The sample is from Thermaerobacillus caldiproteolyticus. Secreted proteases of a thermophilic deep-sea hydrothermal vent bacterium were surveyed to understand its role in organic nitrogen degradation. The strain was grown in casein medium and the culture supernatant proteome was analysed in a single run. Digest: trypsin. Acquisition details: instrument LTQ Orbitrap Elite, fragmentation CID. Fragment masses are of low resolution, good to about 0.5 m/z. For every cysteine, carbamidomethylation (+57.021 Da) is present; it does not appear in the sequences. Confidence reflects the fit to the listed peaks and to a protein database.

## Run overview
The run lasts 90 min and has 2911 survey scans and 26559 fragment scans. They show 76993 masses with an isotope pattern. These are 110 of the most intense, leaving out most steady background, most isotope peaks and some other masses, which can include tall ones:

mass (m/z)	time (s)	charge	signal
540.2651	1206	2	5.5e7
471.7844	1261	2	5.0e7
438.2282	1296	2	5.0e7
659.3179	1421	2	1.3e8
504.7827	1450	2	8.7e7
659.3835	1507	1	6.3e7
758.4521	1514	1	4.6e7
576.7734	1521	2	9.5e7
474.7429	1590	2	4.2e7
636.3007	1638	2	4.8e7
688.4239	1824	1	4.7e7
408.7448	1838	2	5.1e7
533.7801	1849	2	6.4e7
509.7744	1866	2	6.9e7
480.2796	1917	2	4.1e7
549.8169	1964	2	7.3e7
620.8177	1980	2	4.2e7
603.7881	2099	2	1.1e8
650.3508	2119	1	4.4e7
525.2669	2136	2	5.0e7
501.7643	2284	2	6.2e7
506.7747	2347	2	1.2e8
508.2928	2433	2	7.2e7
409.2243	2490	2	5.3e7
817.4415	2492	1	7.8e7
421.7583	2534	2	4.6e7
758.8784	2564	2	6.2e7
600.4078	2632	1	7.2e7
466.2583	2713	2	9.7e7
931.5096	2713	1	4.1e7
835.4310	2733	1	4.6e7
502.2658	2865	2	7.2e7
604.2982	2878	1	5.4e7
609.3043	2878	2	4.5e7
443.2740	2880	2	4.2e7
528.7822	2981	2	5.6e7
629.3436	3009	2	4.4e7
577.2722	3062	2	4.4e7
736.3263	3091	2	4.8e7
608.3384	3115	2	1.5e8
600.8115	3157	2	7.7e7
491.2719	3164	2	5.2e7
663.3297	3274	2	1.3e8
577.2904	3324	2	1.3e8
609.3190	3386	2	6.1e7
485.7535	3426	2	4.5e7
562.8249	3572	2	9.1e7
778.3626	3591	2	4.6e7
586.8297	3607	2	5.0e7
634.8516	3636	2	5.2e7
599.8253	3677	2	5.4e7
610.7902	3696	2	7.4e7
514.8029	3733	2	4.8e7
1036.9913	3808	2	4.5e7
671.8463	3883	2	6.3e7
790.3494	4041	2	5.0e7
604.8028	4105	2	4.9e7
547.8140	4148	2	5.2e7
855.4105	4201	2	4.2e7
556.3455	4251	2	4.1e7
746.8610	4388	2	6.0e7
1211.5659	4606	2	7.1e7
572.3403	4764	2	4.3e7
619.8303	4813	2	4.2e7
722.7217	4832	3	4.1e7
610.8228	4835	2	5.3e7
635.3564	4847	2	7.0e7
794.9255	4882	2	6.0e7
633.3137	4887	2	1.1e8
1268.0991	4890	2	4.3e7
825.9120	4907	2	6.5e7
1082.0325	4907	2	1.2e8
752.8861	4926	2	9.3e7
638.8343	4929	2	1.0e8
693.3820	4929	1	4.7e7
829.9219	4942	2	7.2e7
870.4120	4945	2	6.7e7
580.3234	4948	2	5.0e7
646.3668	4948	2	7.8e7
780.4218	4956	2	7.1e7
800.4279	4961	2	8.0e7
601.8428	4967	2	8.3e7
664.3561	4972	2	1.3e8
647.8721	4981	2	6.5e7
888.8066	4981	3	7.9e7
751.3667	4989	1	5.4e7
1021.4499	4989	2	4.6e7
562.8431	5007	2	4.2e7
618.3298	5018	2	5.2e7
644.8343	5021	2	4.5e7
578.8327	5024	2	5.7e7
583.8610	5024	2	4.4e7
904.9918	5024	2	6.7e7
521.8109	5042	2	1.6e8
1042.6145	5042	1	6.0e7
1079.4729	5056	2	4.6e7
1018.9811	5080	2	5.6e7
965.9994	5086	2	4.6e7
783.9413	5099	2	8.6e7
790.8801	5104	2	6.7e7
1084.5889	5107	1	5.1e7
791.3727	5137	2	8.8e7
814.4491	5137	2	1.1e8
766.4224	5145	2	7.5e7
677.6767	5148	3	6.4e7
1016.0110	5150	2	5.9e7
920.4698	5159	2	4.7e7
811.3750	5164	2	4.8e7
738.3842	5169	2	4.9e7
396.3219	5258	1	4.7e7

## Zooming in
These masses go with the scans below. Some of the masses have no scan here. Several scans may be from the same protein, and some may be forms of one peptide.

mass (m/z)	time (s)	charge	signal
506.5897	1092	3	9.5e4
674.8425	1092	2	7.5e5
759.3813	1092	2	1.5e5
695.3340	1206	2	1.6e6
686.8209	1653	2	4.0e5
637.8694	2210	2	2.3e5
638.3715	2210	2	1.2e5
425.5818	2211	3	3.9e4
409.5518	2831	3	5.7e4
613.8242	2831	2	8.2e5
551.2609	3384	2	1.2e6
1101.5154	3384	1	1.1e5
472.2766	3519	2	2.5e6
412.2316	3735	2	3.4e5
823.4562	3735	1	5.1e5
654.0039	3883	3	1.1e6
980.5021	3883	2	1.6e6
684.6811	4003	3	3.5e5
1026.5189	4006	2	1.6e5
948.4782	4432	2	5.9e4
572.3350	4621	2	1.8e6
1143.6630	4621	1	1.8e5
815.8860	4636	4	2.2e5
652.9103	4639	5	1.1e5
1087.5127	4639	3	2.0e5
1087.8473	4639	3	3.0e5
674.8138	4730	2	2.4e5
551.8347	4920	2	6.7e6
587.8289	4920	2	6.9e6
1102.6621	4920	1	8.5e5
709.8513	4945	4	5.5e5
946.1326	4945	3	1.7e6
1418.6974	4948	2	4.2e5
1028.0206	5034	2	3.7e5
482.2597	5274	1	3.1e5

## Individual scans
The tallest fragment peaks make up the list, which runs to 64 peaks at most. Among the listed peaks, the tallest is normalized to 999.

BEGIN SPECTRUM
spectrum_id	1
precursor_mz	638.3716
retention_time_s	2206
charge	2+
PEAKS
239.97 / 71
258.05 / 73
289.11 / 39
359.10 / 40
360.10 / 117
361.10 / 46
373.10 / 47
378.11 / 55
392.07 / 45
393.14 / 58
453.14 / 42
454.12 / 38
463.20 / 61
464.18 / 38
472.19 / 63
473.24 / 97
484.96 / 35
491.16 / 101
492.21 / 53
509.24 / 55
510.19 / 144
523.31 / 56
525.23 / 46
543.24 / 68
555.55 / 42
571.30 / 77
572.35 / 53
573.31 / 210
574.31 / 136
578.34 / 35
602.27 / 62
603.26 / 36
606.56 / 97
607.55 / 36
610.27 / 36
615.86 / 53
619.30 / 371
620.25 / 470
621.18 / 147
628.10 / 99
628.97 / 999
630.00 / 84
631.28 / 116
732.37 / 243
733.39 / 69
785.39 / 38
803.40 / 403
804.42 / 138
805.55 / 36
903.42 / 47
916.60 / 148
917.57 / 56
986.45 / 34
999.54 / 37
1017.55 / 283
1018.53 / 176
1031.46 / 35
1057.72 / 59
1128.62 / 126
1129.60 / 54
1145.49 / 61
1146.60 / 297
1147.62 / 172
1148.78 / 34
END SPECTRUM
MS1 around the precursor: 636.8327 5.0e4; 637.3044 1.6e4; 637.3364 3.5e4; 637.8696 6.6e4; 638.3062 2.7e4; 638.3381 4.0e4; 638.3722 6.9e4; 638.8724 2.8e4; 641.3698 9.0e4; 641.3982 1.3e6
Assignments:
m/z 258.05: b2
m/z 289.11: y3
m/z 359.10: b3
m/z 360.10: y4
m/z 472.19: b4
m/z 473.24: y5
m/z 509.24: y11++
m/z 525.23: b5-H2O
m/z 543.24: b5
m/z 574.31: y6
m/z 628.97: prec-H2O++
m/z 631.28: y7
m/z 732.37: y8
m/z 733.39: y8 isotope
m/z 803.40: y9
m/z 804.42: y9 isotope
m/z 916.60: y10
m/z 917.57: y10 isotope
m/z 986.45: b10
m/z 999.54: y11-H2O
m/z 1017.55: y11
m/z 1018.53: y11 isotope
m/z 1128.62: b12
m/z 1146.60: y12
m/z 1147.62: y12 isotope
Leading candidate: KETIATGTLAAAK at M+1 - 0.99

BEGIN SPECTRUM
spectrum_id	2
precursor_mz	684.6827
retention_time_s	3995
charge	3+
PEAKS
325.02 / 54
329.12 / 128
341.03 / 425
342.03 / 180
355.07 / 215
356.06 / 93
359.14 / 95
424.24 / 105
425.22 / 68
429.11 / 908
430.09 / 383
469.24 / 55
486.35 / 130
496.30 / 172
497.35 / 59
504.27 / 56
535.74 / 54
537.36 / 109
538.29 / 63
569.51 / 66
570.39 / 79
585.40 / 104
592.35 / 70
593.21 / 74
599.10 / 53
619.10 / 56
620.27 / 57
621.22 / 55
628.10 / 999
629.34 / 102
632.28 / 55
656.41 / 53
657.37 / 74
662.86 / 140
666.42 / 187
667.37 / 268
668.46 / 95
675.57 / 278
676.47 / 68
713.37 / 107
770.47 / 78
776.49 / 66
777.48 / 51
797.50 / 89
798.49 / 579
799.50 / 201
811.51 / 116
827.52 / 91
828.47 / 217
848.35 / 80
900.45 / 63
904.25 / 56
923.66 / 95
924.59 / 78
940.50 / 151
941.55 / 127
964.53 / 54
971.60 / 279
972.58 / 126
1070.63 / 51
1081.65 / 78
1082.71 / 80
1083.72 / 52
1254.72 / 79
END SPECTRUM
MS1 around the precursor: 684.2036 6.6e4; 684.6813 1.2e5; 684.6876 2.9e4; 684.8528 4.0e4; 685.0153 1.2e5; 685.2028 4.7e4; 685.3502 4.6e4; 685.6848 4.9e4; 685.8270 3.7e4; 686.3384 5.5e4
Assignments:
m/z 359.14: y3
m/z 486.35: y8++
m/z 496.30: y4
m/z 497.35: y4 isotope
m/z 535.74: y9++
m/z 628.10: y11++
m/z 657.37: a6
m/z 667.37: b6-H2O
m/z 668.46: b6-H2O isotope
m/z 675.57: y12-H2O++
m/z 798.49: b7
m/z 799.50: b7 isotope
m/z 811.51: y7
m/z 904.25: b16++
m/z 964.53: b9-H2O
m/z 971.60: y8
m/z 972.58: y8 isotope
m/z 1070.63: y9
m/z 1081.65: b10
m/z 1254.72: y11
Leading candidate: RNELN[Deamidated]GIPSVCESVHIAR - 0.40

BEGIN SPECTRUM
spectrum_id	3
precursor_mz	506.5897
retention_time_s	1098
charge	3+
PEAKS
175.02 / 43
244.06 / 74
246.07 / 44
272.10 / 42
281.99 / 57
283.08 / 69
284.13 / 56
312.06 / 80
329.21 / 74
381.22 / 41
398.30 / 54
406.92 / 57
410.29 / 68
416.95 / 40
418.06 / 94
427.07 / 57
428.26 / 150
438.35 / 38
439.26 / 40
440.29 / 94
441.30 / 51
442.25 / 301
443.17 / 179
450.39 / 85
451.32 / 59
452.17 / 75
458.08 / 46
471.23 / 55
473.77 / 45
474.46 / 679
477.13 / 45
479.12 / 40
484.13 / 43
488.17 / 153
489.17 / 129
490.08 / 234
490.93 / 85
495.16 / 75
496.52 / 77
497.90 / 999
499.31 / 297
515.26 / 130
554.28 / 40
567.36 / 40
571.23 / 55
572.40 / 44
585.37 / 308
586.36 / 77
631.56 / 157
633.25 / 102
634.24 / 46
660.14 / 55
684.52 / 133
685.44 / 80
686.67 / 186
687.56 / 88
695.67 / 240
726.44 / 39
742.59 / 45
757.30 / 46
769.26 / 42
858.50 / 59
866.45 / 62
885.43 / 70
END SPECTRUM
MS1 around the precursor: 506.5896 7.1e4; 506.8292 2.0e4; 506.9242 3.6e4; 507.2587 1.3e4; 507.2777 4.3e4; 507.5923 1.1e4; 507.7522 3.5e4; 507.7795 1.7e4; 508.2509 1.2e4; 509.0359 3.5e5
Assignments:
m/z 175.02: y1
m/z 381.22: y6++
m/z 428.26: a4
m/z 439.26: b4-NH3
m/z 474.46: y8++
m/z 554.28: b5-NH3
m/z 571.23: b5
m/z 631.56: y11++
m/z 633.25: y5
m/z 634.24: y5 isotope
m/z 695.67: y12++
m/z 757.30: b7
m/z 885.43: b8
Leading candidate: KQAQDSVKEEAER - 0.99

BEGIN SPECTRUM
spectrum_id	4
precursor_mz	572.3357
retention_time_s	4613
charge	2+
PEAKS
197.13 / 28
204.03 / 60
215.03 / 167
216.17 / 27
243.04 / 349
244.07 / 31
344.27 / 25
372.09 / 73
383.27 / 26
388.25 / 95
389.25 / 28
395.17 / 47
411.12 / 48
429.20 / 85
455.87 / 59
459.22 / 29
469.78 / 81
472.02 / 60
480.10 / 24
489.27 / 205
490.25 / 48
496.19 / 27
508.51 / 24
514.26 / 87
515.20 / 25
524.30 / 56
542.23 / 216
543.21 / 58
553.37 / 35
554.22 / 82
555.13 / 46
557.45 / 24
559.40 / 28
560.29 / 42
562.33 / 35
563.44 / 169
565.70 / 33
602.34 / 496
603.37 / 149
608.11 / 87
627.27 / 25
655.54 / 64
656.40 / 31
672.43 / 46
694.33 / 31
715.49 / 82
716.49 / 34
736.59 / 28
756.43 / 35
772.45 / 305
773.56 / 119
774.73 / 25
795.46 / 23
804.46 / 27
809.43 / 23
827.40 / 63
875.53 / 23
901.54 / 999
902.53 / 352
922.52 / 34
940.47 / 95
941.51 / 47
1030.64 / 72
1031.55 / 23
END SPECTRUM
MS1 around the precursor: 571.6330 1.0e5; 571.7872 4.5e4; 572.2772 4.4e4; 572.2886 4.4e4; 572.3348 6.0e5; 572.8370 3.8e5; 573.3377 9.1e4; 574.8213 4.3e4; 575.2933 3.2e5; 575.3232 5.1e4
Assignments:
m/z 204.03: y2
m/z 215.03: a2
m/z 243.04: b2
m/z 372.09: b3
m/z 388.25: y4
m/z 389.25: y4 isotope
m/z 411.12: b4-H2O
m/z 429.20: b4
m/z 489.27: y5
m/z 490.25: y5 isotope
m/z 514.26: a5
m/z 524.30: b5-H2O
m/z 542.23: b5
m/z 543.21: b5 isotope
m/z 563.44: prec-H2O++
m/z 602.34: y6
m/z 603.37: y6 isotope
m/z 715.49: y7
m/z 716.49: y7 isotope
m/z 756.43: b7
m/z 772.45: y8
m/z 773.56: y8 isotope
m/z 809.43: b8-H2O
m/z 827.40: b8
m/z 901.54: y9
m/z 902.53: y9 isotope
m/z 922.52: b9-H2O
m/z 940.47: b9
m/z 941.51: b9 isotope
m/z 1030.64: y10
m/z 1031.55: y10 isotope
Leading candidate: IEEGIITAIGK - 0.99

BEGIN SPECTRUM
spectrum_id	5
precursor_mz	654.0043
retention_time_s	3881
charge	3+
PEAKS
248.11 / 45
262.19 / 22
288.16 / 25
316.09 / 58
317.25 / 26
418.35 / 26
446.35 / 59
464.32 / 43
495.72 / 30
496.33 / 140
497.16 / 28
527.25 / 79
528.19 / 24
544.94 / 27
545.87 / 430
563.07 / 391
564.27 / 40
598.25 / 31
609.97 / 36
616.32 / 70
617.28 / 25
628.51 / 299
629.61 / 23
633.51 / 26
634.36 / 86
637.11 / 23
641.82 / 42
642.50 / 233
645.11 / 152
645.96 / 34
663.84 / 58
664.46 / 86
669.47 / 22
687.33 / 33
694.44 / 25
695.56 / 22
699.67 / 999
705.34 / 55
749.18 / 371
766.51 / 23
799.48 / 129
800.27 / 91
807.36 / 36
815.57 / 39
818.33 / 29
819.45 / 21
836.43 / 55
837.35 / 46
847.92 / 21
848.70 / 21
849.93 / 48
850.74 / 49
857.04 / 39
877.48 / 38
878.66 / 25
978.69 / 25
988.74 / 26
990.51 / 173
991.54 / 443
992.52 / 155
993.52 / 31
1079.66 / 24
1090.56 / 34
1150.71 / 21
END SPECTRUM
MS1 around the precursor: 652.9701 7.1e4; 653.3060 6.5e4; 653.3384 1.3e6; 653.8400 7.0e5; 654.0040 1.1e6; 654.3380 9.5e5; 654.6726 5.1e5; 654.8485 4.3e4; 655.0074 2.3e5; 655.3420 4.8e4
Assignments:
m/z 248.11: y2
m/z 262.19: b3
m/z 464.32: b5
m/z 563.07: y10++
m/z 628.51: y11++
m/z 634.36: b7
m/z 663.84: y12++
m/z 687.33: b8-H2O
m/z 699.67: y13++
m/z 705.34: b8
m/z 749.18: y14++
m/z 799.48: y15++ or b16++
m/z 836.43: b9
m/z 849.93: y16++
m/z 857.04: b17++
Leading candidate: GGFTTVAAMPNTRPVPDTK - 0.90

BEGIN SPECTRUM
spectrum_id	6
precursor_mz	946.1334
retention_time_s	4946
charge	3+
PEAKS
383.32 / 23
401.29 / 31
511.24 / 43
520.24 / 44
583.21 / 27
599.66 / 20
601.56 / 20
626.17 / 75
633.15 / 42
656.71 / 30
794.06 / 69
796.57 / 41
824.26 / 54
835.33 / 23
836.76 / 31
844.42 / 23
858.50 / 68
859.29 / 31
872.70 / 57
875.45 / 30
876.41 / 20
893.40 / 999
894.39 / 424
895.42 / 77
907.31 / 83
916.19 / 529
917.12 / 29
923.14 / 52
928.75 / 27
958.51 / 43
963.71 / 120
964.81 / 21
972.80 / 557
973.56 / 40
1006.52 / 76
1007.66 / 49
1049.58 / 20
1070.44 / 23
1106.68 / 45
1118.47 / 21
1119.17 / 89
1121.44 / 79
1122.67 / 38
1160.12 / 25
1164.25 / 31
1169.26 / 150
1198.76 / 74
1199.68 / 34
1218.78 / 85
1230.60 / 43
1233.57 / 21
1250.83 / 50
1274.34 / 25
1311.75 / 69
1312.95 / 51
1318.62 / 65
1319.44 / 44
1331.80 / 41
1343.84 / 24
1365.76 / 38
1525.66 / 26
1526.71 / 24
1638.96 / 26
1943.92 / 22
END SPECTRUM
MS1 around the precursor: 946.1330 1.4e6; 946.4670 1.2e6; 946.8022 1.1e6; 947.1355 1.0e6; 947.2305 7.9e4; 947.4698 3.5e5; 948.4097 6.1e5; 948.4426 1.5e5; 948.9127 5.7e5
Assignments:
m/z 383.32: b4-H2O
m/z 401.29: b4
m/z 511.24: y4
m/z 794.06: b14++
m/z 796.57: y7
m/z 835.33: b8
m/z 858.50: b15++
m/z 875.45: y8-H2O
m/z 893.40: y8
m/z 894.39: y8 isotope
m/z 907.31: b16-H2O++ or y24-H2O+++
m/z 916.19: b16++
m/z 963.71: b17-H2O++
m/z 972.80: b17++
m/z 1006.52: y9
m/z 1007.66: y9 isotope
m/z 1118.47: y19++
m/z 1121.44: y10
m/z 1169.26: y20++
m/z 1198.76: b11
m/z 1199.68: b11 isotope
m/z 1218.78: y21++
m/z 1233.57: y11-NH3
m/z 1311.75: b12
m/z 1312.95: b12 isotope
m/z 1318.62: y23++
m/z 1365.76: y12
m/z 1525.66: y13
m/z 1526.71: y13 isotope
m/z 1943.92: b17
Leading candidate: VTAEVTPHHLLLCDEDIPGIDSNYK - 0.99

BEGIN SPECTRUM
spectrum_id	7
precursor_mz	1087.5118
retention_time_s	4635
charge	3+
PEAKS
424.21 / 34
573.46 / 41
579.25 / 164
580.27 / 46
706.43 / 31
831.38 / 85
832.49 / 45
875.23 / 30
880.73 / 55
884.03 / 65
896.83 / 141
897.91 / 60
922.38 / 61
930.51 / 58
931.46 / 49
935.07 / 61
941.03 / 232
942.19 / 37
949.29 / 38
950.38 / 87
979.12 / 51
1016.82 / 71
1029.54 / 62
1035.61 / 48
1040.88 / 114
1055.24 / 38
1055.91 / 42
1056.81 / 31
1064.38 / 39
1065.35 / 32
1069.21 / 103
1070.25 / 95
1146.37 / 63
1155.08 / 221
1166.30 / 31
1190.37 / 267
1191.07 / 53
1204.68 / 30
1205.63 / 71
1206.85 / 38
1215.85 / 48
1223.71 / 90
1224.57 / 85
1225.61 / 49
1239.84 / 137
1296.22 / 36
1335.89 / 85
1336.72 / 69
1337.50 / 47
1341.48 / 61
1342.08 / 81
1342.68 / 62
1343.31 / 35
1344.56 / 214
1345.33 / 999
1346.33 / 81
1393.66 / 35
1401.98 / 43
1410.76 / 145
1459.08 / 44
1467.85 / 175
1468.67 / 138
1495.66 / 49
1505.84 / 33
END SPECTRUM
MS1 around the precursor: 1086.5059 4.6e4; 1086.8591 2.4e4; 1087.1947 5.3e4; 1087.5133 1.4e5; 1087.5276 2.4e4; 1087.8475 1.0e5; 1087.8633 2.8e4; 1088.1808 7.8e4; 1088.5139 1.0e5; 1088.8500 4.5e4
Assignments:
m/z 424.21: b5-H2O
m/z 573.46: b6
m/z 579.25: y5
m/z 580.27: y5 isotope
m/z 831.38: y7
m/z 832.49: y7 isotope
m/z 884.03: y16++
m/z 896.83: y24+++
m/z 930.51: y8
m/z 1029.54: y9
m/z 1166.30: b22++
m/z 1190.37: y21++
m/z 1205.63: y11-H2O
m/z 1215.85: b23++
m/z 1223.71: y11
m/z 1224.57: y11 isotope
m/z 1239.84: y22++
m/z 1296.22: y23++
m/z 1335.89: y24-H2O++
m/z 1342.08: b25++
m/z 1344.56: y24++
m/z 1467.85: y26++
Leading candidate: AAALDMPIVAHCEDNTLTNHGVVHDGEFAR - 0.90

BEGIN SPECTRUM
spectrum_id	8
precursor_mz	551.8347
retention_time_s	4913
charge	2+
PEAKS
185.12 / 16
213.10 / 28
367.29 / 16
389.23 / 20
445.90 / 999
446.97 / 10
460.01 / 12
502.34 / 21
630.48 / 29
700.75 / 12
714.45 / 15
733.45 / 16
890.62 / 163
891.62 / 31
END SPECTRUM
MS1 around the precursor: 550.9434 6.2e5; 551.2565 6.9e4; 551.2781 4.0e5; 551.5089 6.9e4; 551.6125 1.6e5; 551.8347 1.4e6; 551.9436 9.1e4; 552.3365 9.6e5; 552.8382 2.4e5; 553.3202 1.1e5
Assignments:
m/z 213.10: b2
m/z 389.23: y3
m/z 445.90: y8++
m/z 630.48: y6
m/z 714.45: b7
m/z 890.62: y8
m/z 891.62: y8 isotope
Leading candidate: VLPYGAITIR - 0.90

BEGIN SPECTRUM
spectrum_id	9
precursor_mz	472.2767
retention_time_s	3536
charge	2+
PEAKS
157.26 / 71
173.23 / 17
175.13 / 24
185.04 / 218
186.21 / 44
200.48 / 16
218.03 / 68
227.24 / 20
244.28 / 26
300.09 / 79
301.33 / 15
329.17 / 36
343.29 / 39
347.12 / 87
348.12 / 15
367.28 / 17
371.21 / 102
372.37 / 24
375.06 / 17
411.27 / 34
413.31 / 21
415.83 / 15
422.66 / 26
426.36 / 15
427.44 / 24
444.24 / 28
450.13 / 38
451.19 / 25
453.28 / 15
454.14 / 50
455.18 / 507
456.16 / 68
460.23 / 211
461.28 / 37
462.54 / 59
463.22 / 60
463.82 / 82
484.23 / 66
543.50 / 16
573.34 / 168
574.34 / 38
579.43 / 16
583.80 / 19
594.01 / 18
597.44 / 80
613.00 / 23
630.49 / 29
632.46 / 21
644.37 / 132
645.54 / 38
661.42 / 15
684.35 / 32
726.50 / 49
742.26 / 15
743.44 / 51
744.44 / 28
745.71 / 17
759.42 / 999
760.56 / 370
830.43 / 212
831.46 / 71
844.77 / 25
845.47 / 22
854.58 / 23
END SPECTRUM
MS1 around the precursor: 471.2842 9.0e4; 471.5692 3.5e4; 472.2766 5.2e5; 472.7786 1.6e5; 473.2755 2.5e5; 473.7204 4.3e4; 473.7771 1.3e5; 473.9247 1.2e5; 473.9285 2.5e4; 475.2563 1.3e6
Assignments:
m/z 185.04: b2
m/z 218.03: y2
m/z 300.09: b3
m/z 329.17: y3-H2O
m/z 347.12: y3
m/z 371.21: b4
m/z 372.37: b4 isotope
m/z 460.23: y4
m/z 461.28: y4 isotope
m/z 463.22: prec-H2O++
m/z 484.23: b5
m/z 573.34: y5
m/z 574.34: y5 isotope
m/z 597.44: b6
m/z 644.37: y6
m/z 645.54: y6 isotope
m/z 726.50: b7
m/z 759.42: y7
m/z 760.56: y7 isotope
m/z 830.43: y8
m/z 831.46: y8 isotope
Leading candidate: IADAILEAK - 0.99

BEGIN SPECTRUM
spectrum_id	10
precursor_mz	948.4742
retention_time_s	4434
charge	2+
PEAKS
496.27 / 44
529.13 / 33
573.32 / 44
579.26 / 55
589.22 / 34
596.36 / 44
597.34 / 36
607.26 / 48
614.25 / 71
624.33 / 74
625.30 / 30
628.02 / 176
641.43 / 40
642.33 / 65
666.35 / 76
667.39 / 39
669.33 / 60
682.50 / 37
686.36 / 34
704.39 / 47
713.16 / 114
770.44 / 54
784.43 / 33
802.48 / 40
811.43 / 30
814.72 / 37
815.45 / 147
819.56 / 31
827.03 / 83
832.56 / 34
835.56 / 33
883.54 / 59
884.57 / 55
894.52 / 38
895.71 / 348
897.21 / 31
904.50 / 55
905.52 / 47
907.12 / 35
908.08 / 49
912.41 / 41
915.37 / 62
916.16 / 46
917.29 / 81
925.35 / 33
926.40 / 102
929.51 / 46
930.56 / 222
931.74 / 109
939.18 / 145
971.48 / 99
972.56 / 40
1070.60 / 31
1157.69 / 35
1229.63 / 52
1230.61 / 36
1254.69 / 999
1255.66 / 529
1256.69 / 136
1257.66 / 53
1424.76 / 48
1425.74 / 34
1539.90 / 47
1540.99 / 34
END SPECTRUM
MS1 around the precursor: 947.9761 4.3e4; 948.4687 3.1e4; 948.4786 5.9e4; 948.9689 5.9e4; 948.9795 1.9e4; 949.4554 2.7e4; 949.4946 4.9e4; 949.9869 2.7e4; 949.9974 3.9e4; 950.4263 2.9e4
Assignments:
m/z 496.27: y4
m/z 529.13: b5
m/z 614.25: a6
m/z 624.33: b6-H2O
m/z 628.02: y11++
m/z 642.33: b6
m/z 682.50: y6
m/z 713.16: y13++
m/z 770.44: y14++
m/z 811.43: y7
m/z 827.03: y15++
m/z 925.35: b9
m/z 939.18: prec-H2O++
m/z 971.48: y8
m/z 972.56: y8 isotope
m/z 1070.60: y9
m/z 1157.69: y10
m/z 1254.69: y11
m/z 1255.66: y11 isotope
m/z 1424.76: y13
m/z 1425.74: y13 isotope
m/z 1539.90: y14
m/z 1540.99: y14 isotope
Leading candidate: NELN[Deamidated]GIPSVCESVHIAR - 0.90

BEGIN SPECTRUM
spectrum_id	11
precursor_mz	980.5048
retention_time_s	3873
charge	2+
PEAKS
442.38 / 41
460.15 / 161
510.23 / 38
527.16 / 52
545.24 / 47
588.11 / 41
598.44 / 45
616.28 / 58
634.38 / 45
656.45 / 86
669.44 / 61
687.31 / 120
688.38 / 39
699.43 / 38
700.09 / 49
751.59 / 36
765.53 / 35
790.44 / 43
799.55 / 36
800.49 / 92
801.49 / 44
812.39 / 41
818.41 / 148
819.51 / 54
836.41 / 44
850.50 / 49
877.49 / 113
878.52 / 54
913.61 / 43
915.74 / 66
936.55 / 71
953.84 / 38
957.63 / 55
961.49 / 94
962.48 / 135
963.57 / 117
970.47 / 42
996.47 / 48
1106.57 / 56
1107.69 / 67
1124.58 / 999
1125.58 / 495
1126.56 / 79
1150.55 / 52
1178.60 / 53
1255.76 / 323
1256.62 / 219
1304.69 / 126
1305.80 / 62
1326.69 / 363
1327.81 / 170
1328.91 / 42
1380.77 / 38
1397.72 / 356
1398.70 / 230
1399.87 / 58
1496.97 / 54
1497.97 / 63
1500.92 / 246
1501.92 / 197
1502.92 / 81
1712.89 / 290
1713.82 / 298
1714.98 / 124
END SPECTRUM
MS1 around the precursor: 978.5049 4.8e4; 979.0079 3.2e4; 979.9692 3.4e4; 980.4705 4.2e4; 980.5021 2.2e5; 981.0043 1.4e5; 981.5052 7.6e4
Same neutral mass as scan 5, at another charge and at about the same time. Recurring here: that scan's b7, b9 and y13++.
Assignments:
m/z 442.38: y4-H2O
m/z 460.15: y4
m/z 545.24: b6-H2O
m/z 616.28: b7-H2O
m/z 634.38: b7
m/z 656.45: y6
m/z 687.31: b8-H2O
m/z 688.38: b8-H2O isotope
m/z 699.43: y13++
m/z 812.39: y7
m/z 818.41: b9-H2O
m/z 819.51: b9-H2O isotope
m/z 836.41: b9
m/z 913.61: y8
m/z 1106.57: y10-H2O
m/z 1107.69: y10-NH3
m/z 1124.58: y10
m/z 1125.58: y10 isotope
m/z 1255.76: y11
m/z 1256.62: y11 isotope
m/z 1304.69: b13
m/z 1305.80: b13 isotope
m/z 1326.69: y12
m/z 1327.81: y12 isotope
m/z 1380.77: y13-NH3
m/z 1397.72: y13
m/z 1398.70: y13 isotope
m/z 1496.97: y14
m/z 1497.97: y14 isotope
m/z 1500.92: b15
m/z 1501.92: b15 isotope
m/z 1712.89: b17
m/z 1713.82: b17 isotope
Leading candidate: GGFTTVAAMPNTRPVPDTK - 0.99

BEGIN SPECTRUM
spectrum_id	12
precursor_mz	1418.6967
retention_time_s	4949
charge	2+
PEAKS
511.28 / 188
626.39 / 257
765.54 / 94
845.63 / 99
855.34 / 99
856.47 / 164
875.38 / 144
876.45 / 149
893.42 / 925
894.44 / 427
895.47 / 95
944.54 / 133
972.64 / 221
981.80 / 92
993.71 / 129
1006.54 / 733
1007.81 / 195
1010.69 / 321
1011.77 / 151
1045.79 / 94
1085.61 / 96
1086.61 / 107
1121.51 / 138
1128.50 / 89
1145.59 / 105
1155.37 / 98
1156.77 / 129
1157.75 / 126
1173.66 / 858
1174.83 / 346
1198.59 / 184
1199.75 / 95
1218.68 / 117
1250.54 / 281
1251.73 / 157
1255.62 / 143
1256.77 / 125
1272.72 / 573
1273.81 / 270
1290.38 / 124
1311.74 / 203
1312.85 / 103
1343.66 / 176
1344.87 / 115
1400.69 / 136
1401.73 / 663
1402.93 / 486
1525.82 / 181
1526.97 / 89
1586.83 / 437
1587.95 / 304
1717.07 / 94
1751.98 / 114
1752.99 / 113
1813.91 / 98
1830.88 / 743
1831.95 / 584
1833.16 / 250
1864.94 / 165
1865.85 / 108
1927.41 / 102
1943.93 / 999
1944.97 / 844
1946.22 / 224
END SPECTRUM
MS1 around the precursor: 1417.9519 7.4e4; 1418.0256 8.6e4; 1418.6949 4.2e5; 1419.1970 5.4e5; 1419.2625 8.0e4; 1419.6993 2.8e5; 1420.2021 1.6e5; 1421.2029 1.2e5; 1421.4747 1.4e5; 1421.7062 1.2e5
Same neutral mass as scan 6, at another charge and at about the same time. Shared peaks include scan 6's b11, b12, b17, y4, y8, y9, y10 and y21++.
Assignments:
m/z 511.28: y4
m/z 626.39: y5
m/z 875.38: y8-H2O
m/z 876.45: y8-NH3 or y15++
m/z 893.42: y8
m/z 894.44: y8 isotope
m/z 944.54: a9
m/z 972.64: b9 or b17++
m/z 1006.54: y9
m/z 1085.61: b10
m/z 1121.51: y10
m/z 1198.59: b11
m/z 1199.75: b11 isotope
m/z 1218.68: y21++
m/z 1250.54: y11
m/z 1251.73: y11 isotope
m/z 1311.74: b12
m/z 1312.85: b12 isotope
m/z 1586.83: b14
m/z 1587.95: b14 isotope
m/z 1830.88: b16
m/z 1831.95: b16 isotope
m/z 1864.94: y16
m/z 1865.85: y16 isotope
m/z 1943.93: b17
m/z 1944.97: b17 isotope
Leading candidate: VTAEVTPHHLLLCDEDIPGIDSNYK - 0.90

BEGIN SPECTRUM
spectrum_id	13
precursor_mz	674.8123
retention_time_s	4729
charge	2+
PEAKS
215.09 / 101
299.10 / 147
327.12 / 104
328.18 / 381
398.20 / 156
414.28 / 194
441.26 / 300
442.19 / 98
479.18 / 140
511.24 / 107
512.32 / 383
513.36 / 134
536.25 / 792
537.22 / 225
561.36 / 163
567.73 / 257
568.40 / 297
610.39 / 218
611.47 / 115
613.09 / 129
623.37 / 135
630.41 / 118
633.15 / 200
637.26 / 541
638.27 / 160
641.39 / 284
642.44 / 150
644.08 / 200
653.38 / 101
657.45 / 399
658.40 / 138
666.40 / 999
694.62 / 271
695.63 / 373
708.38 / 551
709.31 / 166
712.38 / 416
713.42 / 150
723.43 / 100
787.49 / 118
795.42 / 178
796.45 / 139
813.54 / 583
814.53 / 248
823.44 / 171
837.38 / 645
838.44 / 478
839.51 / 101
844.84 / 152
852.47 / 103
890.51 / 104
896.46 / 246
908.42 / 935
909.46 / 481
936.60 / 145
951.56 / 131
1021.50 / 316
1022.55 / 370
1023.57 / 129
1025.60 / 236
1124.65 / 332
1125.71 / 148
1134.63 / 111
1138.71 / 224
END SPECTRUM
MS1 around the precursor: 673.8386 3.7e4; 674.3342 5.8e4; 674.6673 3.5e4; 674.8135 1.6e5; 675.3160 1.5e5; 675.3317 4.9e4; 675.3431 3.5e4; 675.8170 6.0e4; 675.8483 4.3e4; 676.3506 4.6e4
Assignments:
m/z 215.09: b2
m/z 328.18: b3
m/z 441.26: b4
m/z 442.19: b4 isotope
m/z 479.18: y3
m/z 511.24: y9++
m/z 512.32: b5
m/z 513.36: b5 isotope
m/z 536.25: y4
m/z 537.22: y4 isotope
m/z 623.37: b6-H2O
m/z 637.26: y5
m/z 638.27: y5 isotope
m/z 641.39: b6
m/z 642.44: b6 isotope
m/z 708.38: y6
m/z 709.31: y6 isotope
m/z 712.38: b7
m/z 713.42: b7 isotope
m/z 795.42: b8-H2O
m/z 813.54: b8
m/z 814.53: b8 isotope
m/z 837.38: y7
m/z 852.47: b9-H2O
m/z 908.42: y8
m/z 909.46: y8 isotope
m/z 1021.50: y9
m/z 1134.63: y10
Leading candidate: DVLLAEATGCHY - 0.99

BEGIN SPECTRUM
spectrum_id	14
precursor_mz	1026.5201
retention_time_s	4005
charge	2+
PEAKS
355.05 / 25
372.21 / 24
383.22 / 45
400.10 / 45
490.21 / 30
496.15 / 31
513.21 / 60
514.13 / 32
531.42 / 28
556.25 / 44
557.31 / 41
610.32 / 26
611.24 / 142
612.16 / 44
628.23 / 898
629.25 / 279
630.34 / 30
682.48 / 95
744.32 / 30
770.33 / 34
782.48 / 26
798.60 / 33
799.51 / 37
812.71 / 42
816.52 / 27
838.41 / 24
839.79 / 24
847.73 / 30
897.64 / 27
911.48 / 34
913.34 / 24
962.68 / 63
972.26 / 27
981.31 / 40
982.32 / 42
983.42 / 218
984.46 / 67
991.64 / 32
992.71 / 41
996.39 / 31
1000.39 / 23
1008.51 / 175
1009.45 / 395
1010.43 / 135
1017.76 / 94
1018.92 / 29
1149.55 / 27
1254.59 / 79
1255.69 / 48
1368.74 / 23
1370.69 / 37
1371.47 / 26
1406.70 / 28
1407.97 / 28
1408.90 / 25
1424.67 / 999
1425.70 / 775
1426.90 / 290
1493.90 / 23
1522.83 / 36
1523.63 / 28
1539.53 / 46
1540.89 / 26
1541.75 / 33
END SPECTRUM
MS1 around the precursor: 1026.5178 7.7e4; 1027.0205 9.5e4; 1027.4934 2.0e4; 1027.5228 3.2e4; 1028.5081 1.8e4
Against scan 10, the neutral mass is about 156.09 Da heavier. The peaks in common include scan 10's y6, y11 and y13.
Assignments:
m/z 372.21: a3
m/z 383.22: b3-NH3
m/z 400.10: b3
m/z 513.21: b4
m/z 610.32: b5-H2O
m/z 611.24: b5-NH3
m/z 612.16: b5-NH3 isotope
m/z 628.23: b5
m/z 629.25: b5 isotope
m/z 682.48: y6
m/z 982.32: b9
m/z 1017.76: prec-H2O++
m/z 1254.59: y11
m/z 1255.69: y11 isotope
m/z 1370.69: b12
m/z 1406.70: y13-H2O
m/z 1424.67: y13
m/z 1425.70: y13 isotope
Leading candidate: RNELN[Deamidated]GIPSVCESVHIAR - 0.85

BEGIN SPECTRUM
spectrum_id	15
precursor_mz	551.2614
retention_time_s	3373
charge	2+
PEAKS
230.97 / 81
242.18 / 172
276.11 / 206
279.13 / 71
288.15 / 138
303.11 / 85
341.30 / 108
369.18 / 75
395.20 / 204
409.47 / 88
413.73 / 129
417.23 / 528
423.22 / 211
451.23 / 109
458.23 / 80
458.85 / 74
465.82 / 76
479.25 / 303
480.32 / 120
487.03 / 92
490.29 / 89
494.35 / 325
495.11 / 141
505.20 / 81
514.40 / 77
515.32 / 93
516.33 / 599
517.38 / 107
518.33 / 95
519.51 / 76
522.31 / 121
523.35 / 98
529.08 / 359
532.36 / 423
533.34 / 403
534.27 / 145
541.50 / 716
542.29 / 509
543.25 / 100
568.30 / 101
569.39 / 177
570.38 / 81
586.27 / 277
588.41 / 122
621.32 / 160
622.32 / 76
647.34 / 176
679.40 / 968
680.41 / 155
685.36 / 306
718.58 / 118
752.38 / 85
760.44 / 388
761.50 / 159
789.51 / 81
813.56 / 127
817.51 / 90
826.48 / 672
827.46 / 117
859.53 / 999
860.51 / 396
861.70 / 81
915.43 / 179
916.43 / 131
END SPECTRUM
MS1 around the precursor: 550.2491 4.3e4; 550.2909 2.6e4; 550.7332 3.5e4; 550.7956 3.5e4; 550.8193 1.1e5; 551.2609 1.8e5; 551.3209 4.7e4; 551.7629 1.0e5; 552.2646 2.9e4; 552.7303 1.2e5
Assignments:
m/z 276.11: b3
m/z 303.11: y2
m/z 413.73: y6++
m/z 417.23: y3
m/z 423.22: b4
m/z 479.25: y7++
m/z 516.33: y4
m/z 517.38: y4 isotope
m/z 568.30: b5-H2O
m/z 586.27: b5
m/z 679.40: y5
m/z 680.41: y5 isotope
m/z 685.36: b6
m/z 826.48: y6
m/z 827.46: y6 isotope
Leading candidate: SGMFYVNQR - 0.99

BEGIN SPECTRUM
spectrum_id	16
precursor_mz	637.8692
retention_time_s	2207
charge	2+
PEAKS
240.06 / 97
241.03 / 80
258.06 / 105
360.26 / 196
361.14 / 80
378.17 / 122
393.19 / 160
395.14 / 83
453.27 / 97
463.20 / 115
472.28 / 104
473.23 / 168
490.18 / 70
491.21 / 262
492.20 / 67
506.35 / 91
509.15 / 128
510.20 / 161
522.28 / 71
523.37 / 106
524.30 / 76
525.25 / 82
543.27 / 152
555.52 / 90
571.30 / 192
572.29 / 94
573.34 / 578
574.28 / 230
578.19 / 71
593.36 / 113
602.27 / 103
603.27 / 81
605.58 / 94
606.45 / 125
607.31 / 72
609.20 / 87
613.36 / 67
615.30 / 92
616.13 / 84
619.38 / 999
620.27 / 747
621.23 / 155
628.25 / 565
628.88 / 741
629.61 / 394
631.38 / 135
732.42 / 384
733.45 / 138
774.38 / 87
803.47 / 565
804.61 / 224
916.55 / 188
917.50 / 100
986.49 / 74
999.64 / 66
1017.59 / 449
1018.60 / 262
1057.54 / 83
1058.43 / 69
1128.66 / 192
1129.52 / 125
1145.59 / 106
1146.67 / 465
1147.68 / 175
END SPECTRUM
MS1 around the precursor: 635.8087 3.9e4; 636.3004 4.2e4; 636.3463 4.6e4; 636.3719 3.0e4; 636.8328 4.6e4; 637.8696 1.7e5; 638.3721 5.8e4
Assignments:
m/z 240.06: b2-H2O
m/z 258.06: b2
m/z 360.26: y4
m/z 472.28: b4
m/z 473.23: y5
m/z 525.25: b5-H2O
m/z 543.27: b5
m/z 613.36: y7-H2O
m/z 628.88: prec-H2O++
m/z 631.38: y7
m/z 732.42: y8
m/z 733.45: y8 isotope
m/z 803.47: y9
m/z 804.61: y9 isotope
m/z 916.55: y10
m/z 917.50: y10 isotope
m/z 986.49: b10
m/z 999.64: y11-H2O
m/z 1017.59: y11
m/z 1018.60: y11 isotope
m/z 1057.54: b11
m/z 1058.43: b11 isotope
m/z 1128.66: b12
m/z 1129.52: b12 isotope
m/z 1146.67: y12
m/z 1147.68: y12 isotope
Leading candidate: KETIATGTLAAAK - 0.99

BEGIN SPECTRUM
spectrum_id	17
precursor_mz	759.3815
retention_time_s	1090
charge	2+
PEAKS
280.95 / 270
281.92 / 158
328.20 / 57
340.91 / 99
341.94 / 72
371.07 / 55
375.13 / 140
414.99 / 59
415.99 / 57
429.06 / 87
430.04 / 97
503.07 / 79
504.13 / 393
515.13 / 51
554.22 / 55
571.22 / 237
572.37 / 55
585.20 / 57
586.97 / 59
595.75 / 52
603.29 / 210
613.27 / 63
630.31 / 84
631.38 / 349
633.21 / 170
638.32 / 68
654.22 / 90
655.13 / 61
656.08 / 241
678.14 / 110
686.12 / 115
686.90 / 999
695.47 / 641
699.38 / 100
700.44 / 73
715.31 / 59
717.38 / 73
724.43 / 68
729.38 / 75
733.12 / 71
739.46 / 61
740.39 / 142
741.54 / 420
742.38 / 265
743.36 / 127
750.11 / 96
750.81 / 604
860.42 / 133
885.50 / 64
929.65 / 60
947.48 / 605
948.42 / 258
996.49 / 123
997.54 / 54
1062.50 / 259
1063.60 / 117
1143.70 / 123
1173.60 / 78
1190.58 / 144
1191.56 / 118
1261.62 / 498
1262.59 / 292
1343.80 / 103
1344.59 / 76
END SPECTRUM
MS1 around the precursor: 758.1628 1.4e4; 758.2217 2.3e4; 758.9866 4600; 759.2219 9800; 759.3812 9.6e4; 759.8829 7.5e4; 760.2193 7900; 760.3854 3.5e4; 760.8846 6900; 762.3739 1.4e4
The same neutral mass as scan 3, in a different charge state and at about the same time. The peaks in common include that scan's b5, b8, y5, y11++ and y12++.
Assignments:
m/z 328.20: b3
m/z 375.13: y3
m/z 504.13: y4
m/z 554.22: b5-NH3
m/z 571.22: b5
m/z 572.37: b5 isotope
m/z 595.75: y10++
m/z 630.31: a6
m/z 631.38: y11++
m/z 633.21: y5
m/z 695.47: y12++
m/z 729.38: a7
m/z 739.46: b7-H2O
m/z 740.39: b7-NH3
m/z 860.42: y7
m/z 885.50: b8
m/z 947.48: y8
m/z 948.42: y8 isotope
m/z 996.49: b9-H2O
m/z 1062.50: y9
m/z 1063.60: y9 isotope
m/z 1143.70: b10
m/z 1173.60: y10-NH3
m/z 1190.58: y10
m/z 1191.56: y10 isotope
m/z 1261.62: y11
m/z 1262.59: y11 isotope
Leading candidate: KQAQDSVKEEAER - 0.99

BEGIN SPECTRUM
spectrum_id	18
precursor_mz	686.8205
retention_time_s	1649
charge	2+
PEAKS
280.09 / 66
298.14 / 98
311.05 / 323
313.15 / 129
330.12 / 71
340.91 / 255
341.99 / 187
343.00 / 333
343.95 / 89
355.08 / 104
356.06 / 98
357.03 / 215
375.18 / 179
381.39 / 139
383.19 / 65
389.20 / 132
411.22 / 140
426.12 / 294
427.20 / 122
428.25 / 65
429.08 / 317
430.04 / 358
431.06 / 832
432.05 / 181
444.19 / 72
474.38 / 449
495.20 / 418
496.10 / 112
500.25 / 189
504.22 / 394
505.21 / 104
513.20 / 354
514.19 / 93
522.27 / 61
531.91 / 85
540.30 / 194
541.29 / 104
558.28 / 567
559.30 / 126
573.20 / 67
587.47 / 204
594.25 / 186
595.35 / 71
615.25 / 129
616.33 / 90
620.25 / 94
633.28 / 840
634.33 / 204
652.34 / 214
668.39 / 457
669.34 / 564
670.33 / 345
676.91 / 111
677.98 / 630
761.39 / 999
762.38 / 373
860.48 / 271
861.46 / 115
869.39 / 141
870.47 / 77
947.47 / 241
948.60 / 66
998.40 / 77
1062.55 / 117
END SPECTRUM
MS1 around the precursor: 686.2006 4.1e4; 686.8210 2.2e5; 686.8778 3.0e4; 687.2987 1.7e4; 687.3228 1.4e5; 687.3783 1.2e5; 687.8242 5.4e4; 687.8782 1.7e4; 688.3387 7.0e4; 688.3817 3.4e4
Compared with scan 3, this peptide measures about 145.12 Da lighter. Shared peaks include scan 3's y5, y6++ and y8++. Shifted by that mass: that scan's b5 to 426.12 (b4 here).
Assignments:
m/z 311.05: b3
m/z 375.18: y3
m/z 381.39: y6++
m/z 426.12: b4
m/z 431.06: y7++
m/z 474.38: y8++
m/z 495.20: b5-H2O
m/z 504.22: y4
m/z 505.21: y4 isotope
m/z 513.20: b5
m/z 514.19: b5 isotope
m/z 531.91: y9++
m/z 594.25: b6-H2O
m/z 615.25: y5-H2O
m/z 633.28: y5
m/z 634.33: y5 isotope
m/z 677.98: prec-H2O++
m/z 761.39: y6
m/z 762.38: y6 isotope
m/z 860.48: y7
m/z 861.46: y7 isotope
m/z 869.39: b8
m/z 870.47: b8 isotope
m/z 947.47: y8
m/z 948.60: y8 isotope
m/z 998.40: b9
m/z 1062.55: y9
Leading candidate: [Gln->pyro-Glu]-QAQDSVKEEAER - 0.99

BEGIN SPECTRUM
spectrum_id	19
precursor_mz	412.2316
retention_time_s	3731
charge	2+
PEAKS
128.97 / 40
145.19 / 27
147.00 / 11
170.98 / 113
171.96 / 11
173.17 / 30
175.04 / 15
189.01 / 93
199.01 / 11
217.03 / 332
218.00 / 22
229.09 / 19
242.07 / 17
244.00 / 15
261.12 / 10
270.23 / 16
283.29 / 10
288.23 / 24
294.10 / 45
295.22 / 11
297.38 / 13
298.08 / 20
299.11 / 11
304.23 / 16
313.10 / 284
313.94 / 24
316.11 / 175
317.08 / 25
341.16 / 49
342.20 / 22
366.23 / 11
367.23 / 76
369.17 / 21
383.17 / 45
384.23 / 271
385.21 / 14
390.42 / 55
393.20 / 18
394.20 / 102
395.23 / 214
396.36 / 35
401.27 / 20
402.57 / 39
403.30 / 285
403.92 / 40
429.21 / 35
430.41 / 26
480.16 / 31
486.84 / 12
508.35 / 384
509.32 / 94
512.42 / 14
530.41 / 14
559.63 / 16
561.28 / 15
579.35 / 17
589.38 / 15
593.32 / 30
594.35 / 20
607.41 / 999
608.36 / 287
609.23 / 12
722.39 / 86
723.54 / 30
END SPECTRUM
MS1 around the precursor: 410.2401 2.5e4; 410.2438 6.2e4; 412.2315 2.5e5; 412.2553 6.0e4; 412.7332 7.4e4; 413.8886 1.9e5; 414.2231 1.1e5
Assignments:
m/z 189.01: a2
m/z 217.03: b2
m/z 288.23: a3
m/z 294.10: y2
m/z 298.08: b3-H2O
m/z 316.11: b3
m/z 395.23: y3
m/z 396.36: y3 isotope
m/z 403.30: prec-H2O++
m/z 429.21: b4
m/z 508.35: y4
m/z 509.32: y4 isotope
m/z 607.41: y5
m/z 608.36: y5 isotope
m/z 722.39: y6
m/z 723.54: y6 isotope
Leading candidate: TDVLTFK - 0.99

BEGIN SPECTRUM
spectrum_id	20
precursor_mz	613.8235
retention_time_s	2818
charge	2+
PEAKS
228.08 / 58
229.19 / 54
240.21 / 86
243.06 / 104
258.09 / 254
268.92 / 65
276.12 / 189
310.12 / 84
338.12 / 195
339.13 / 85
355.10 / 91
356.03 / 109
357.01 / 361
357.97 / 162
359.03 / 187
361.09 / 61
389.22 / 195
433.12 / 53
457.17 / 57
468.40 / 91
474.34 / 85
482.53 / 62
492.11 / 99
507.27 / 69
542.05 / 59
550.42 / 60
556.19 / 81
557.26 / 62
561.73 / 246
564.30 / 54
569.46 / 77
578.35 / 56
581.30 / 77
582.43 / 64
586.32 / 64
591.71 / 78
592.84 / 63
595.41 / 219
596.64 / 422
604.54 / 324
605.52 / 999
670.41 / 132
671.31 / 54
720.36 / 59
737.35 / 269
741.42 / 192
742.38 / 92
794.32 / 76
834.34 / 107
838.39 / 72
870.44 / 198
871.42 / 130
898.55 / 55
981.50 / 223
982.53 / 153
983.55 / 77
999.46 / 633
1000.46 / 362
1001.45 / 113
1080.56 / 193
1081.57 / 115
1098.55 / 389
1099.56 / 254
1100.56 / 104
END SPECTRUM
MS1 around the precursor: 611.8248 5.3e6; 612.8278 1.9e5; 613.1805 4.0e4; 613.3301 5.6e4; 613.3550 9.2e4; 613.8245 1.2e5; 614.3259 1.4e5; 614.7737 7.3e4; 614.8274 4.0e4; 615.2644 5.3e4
Assignments:
m/z 468.40: b4-H2O
m/z 507.27: y4
m/z 557.26: b5
m/z 604.54: prec-H2O++
m/z 670.41: y5
m/z 671.31: y5 isotope
m/z 720.36: b6
m/z 741.42: y6
m/z 742.38: y6 isotope
m/z 834.34: b7
m/z 870.44: y7
m/z 871.42: y7 isotope
m/z 981.50: b8
m/z 982.53: b8 isotope
m/z 999.46: y8
m/z 1000.46: y8 isotope
m/z 1080.56: b9
m/z 1098.55: y9
m/z 1099.56: y9 isotope
Leading candidate: KVEEAYNFVK - 0.99

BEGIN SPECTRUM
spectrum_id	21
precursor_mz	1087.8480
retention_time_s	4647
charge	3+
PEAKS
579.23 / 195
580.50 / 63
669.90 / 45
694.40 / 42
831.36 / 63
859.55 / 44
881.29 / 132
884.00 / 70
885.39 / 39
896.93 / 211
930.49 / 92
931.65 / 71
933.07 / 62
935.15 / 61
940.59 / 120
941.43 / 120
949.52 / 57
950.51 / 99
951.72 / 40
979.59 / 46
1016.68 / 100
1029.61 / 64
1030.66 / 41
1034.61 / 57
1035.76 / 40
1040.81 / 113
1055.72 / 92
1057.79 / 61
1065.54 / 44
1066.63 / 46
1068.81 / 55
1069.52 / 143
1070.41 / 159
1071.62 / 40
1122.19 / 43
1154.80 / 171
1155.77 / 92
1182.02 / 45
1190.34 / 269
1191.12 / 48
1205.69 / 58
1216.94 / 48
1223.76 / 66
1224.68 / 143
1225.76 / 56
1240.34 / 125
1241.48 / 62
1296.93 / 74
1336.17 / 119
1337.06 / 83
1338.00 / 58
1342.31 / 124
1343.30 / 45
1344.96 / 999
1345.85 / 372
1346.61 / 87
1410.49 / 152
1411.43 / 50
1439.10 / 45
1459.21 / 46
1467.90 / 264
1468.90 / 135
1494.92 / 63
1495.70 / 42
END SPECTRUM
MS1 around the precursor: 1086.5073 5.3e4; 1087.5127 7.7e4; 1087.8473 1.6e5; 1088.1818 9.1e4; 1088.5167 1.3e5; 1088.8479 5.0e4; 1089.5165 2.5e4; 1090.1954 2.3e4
Assignments:
m/z 579.23: y5
m/z 694.40: y6
m/z 831.36: y7
m/z 884.00: y16++
m/z 896.93: y24+++
m/z 930.49: y8
m/z 940.59: y25+++
m/z 941.43: y17++
m/z 1016.68: y27+++
m/z 1029.61: y9
m/z 1030.66: y9 isotope
m/z 1069.52: y10-NH3
m/z 1154.80: y20++
m/z 1190.34: y21++
m/z 1223.76: y11
m/z 1344.96: y24++
m/z 1410.49: y25++
m/z 1467.90: y26++
Leading candidate: AAALDMPIVAHCEDNTLTNHGVVHDGEFAR at M+1 - 0.98

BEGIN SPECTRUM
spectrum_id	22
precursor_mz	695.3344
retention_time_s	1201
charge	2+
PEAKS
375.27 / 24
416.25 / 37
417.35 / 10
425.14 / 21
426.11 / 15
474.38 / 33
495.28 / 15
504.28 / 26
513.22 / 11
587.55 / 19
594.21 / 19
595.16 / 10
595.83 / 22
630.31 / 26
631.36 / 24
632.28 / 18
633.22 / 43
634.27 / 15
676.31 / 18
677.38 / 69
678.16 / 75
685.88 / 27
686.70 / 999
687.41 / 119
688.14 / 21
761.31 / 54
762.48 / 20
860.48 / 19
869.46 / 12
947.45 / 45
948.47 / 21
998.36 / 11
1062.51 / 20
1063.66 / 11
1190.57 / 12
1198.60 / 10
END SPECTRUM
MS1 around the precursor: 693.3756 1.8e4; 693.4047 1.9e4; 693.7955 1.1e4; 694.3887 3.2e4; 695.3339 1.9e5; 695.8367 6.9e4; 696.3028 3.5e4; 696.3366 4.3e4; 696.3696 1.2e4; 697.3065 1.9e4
Against scan 18, the neutral mass is about 17.03 Da heavier. Recurring here: that scan's y3, y4, y5, y6, y8, y8++ and y9.
Assignments:
m/z 375.27: y3
m/z 425.14: b4-H2O
m/z 474.38: y8++
m/z 504.28: y4
m/z 513.22: b5-NH3
m/z 595.83: y10++
m/z 633.22: y5
m/z 634.27: y5 isotope
m/z 686.70: prec-H2O++
m/z 761.31: y6
m/z 762.48: y6 isotope
m/z 947.45: y8
m/z 948.47: y8 isotope
m/z 1062.51: y9
m/z 1063.66: y9 isotope
Leading candidate: QAQDSVKEEAER - 0.99

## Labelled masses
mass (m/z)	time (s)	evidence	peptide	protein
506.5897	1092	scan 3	KQAQDSVKEEAER	rpsB
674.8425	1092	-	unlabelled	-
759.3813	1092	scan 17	KQAQDSVKEEAER	rpsB
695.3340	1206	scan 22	QAQDSVKEEAER	rpsB
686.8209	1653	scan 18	[Gln->pyro-Glu]-QAQDSVKEEAER	rpsB
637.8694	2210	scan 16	KETIATGTLAAAK	pyrC
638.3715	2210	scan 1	KETIATGTLAAAK at M+1	pyrC
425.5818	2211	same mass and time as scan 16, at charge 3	KETIATGTLAAAK	pyrC
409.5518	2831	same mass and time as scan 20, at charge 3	KVEEAYNFVK	rpsB
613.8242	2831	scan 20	KVEEAYNFVK	rpsB
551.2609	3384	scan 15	SGMFYVNQR	rpsB
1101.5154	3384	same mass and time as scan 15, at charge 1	SGMFYVNQR	rpsB
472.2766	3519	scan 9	IADAILEAK	rpsB
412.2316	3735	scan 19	TDVLTFK	pyrC
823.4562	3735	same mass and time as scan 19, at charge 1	TDVLTFK	pyrC
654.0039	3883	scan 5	GGFTTVAAMPNTRPVPDTK	pyrC
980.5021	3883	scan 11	GGFTTVAAMPNTRPVPDTK	pyrC
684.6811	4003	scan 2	RNELN[Deamidated]GIPSVCESVHIAR (only a guess)	pyrC, if the peptide is right
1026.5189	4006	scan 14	RNELN[Deamidated]GIPSVCESVHIAR	pyrC
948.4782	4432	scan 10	NELN[Deamidated]GIPSVCESVHIAR	pyrC
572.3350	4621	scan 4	IEEGIITAIGK	pyrC
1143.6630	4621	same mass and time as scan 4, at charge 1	IEEGIITAIGK	pyrC
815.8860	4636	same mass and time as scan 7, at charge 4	AAALDMPIVAHCEDNTLTNHGVVHDGEFAR	pyrC
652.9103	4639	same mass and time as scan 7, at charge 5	AAALDMPIVAHCEDNTLTNHGVVHDGEFAR	pyrC
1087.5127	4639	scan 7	AAALDMPIVAHCEDNTLTNHGVVHDGEFAR	pyrC
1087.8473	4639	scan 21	AAALDMPIVAHCEDNTLTNHGVVHDGEFAR at M+1	pyrC
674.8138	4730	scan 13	DVLLAEATGCHY	pyrC
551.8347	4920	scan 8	VLPYGAITIR	pyrC
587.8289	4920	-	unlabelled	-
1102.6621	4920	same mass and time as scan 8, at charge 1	VLPYGAITIR	pyrC
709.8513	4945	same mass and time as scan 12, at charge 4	VTAEVTPHHLLLCDEDIPGIDSNYK	pyrC
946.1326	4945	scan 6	VTAEVTPHHLLLCDEDIPGIDSNYK	pyrC
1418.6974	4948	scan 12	VTAEVTPHHLLLCDEDIPGIDSNYK	pyrC
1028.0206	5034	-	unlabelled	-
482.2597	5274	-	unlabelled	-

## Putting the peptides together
- Scans 1, 4, 5, 6, 7, 8, 10, 11, 12, 13, 14, 16, 19 and 21: 10 peptides of Dihydroorotase (pyrC, A0A7W0BZF3, Thermaerobacillus caldiproteolyticus). These scans cover residues 24-34, 71-102, 120-129, 169-228, 252-276 and 342-348 of its 427 residues. Scan 2 may belong here too.
- Scans 3, 9, 15, 17, 18, 20 and 22: 5 peptides of Small ribosomal subunit protein uS2 (rpsB, A0A7V9Z4N3, Thermaerobacillus caldiproteolyticus). These scans cover residues 49-58, 74-95 and 217-225 of its 235 residues.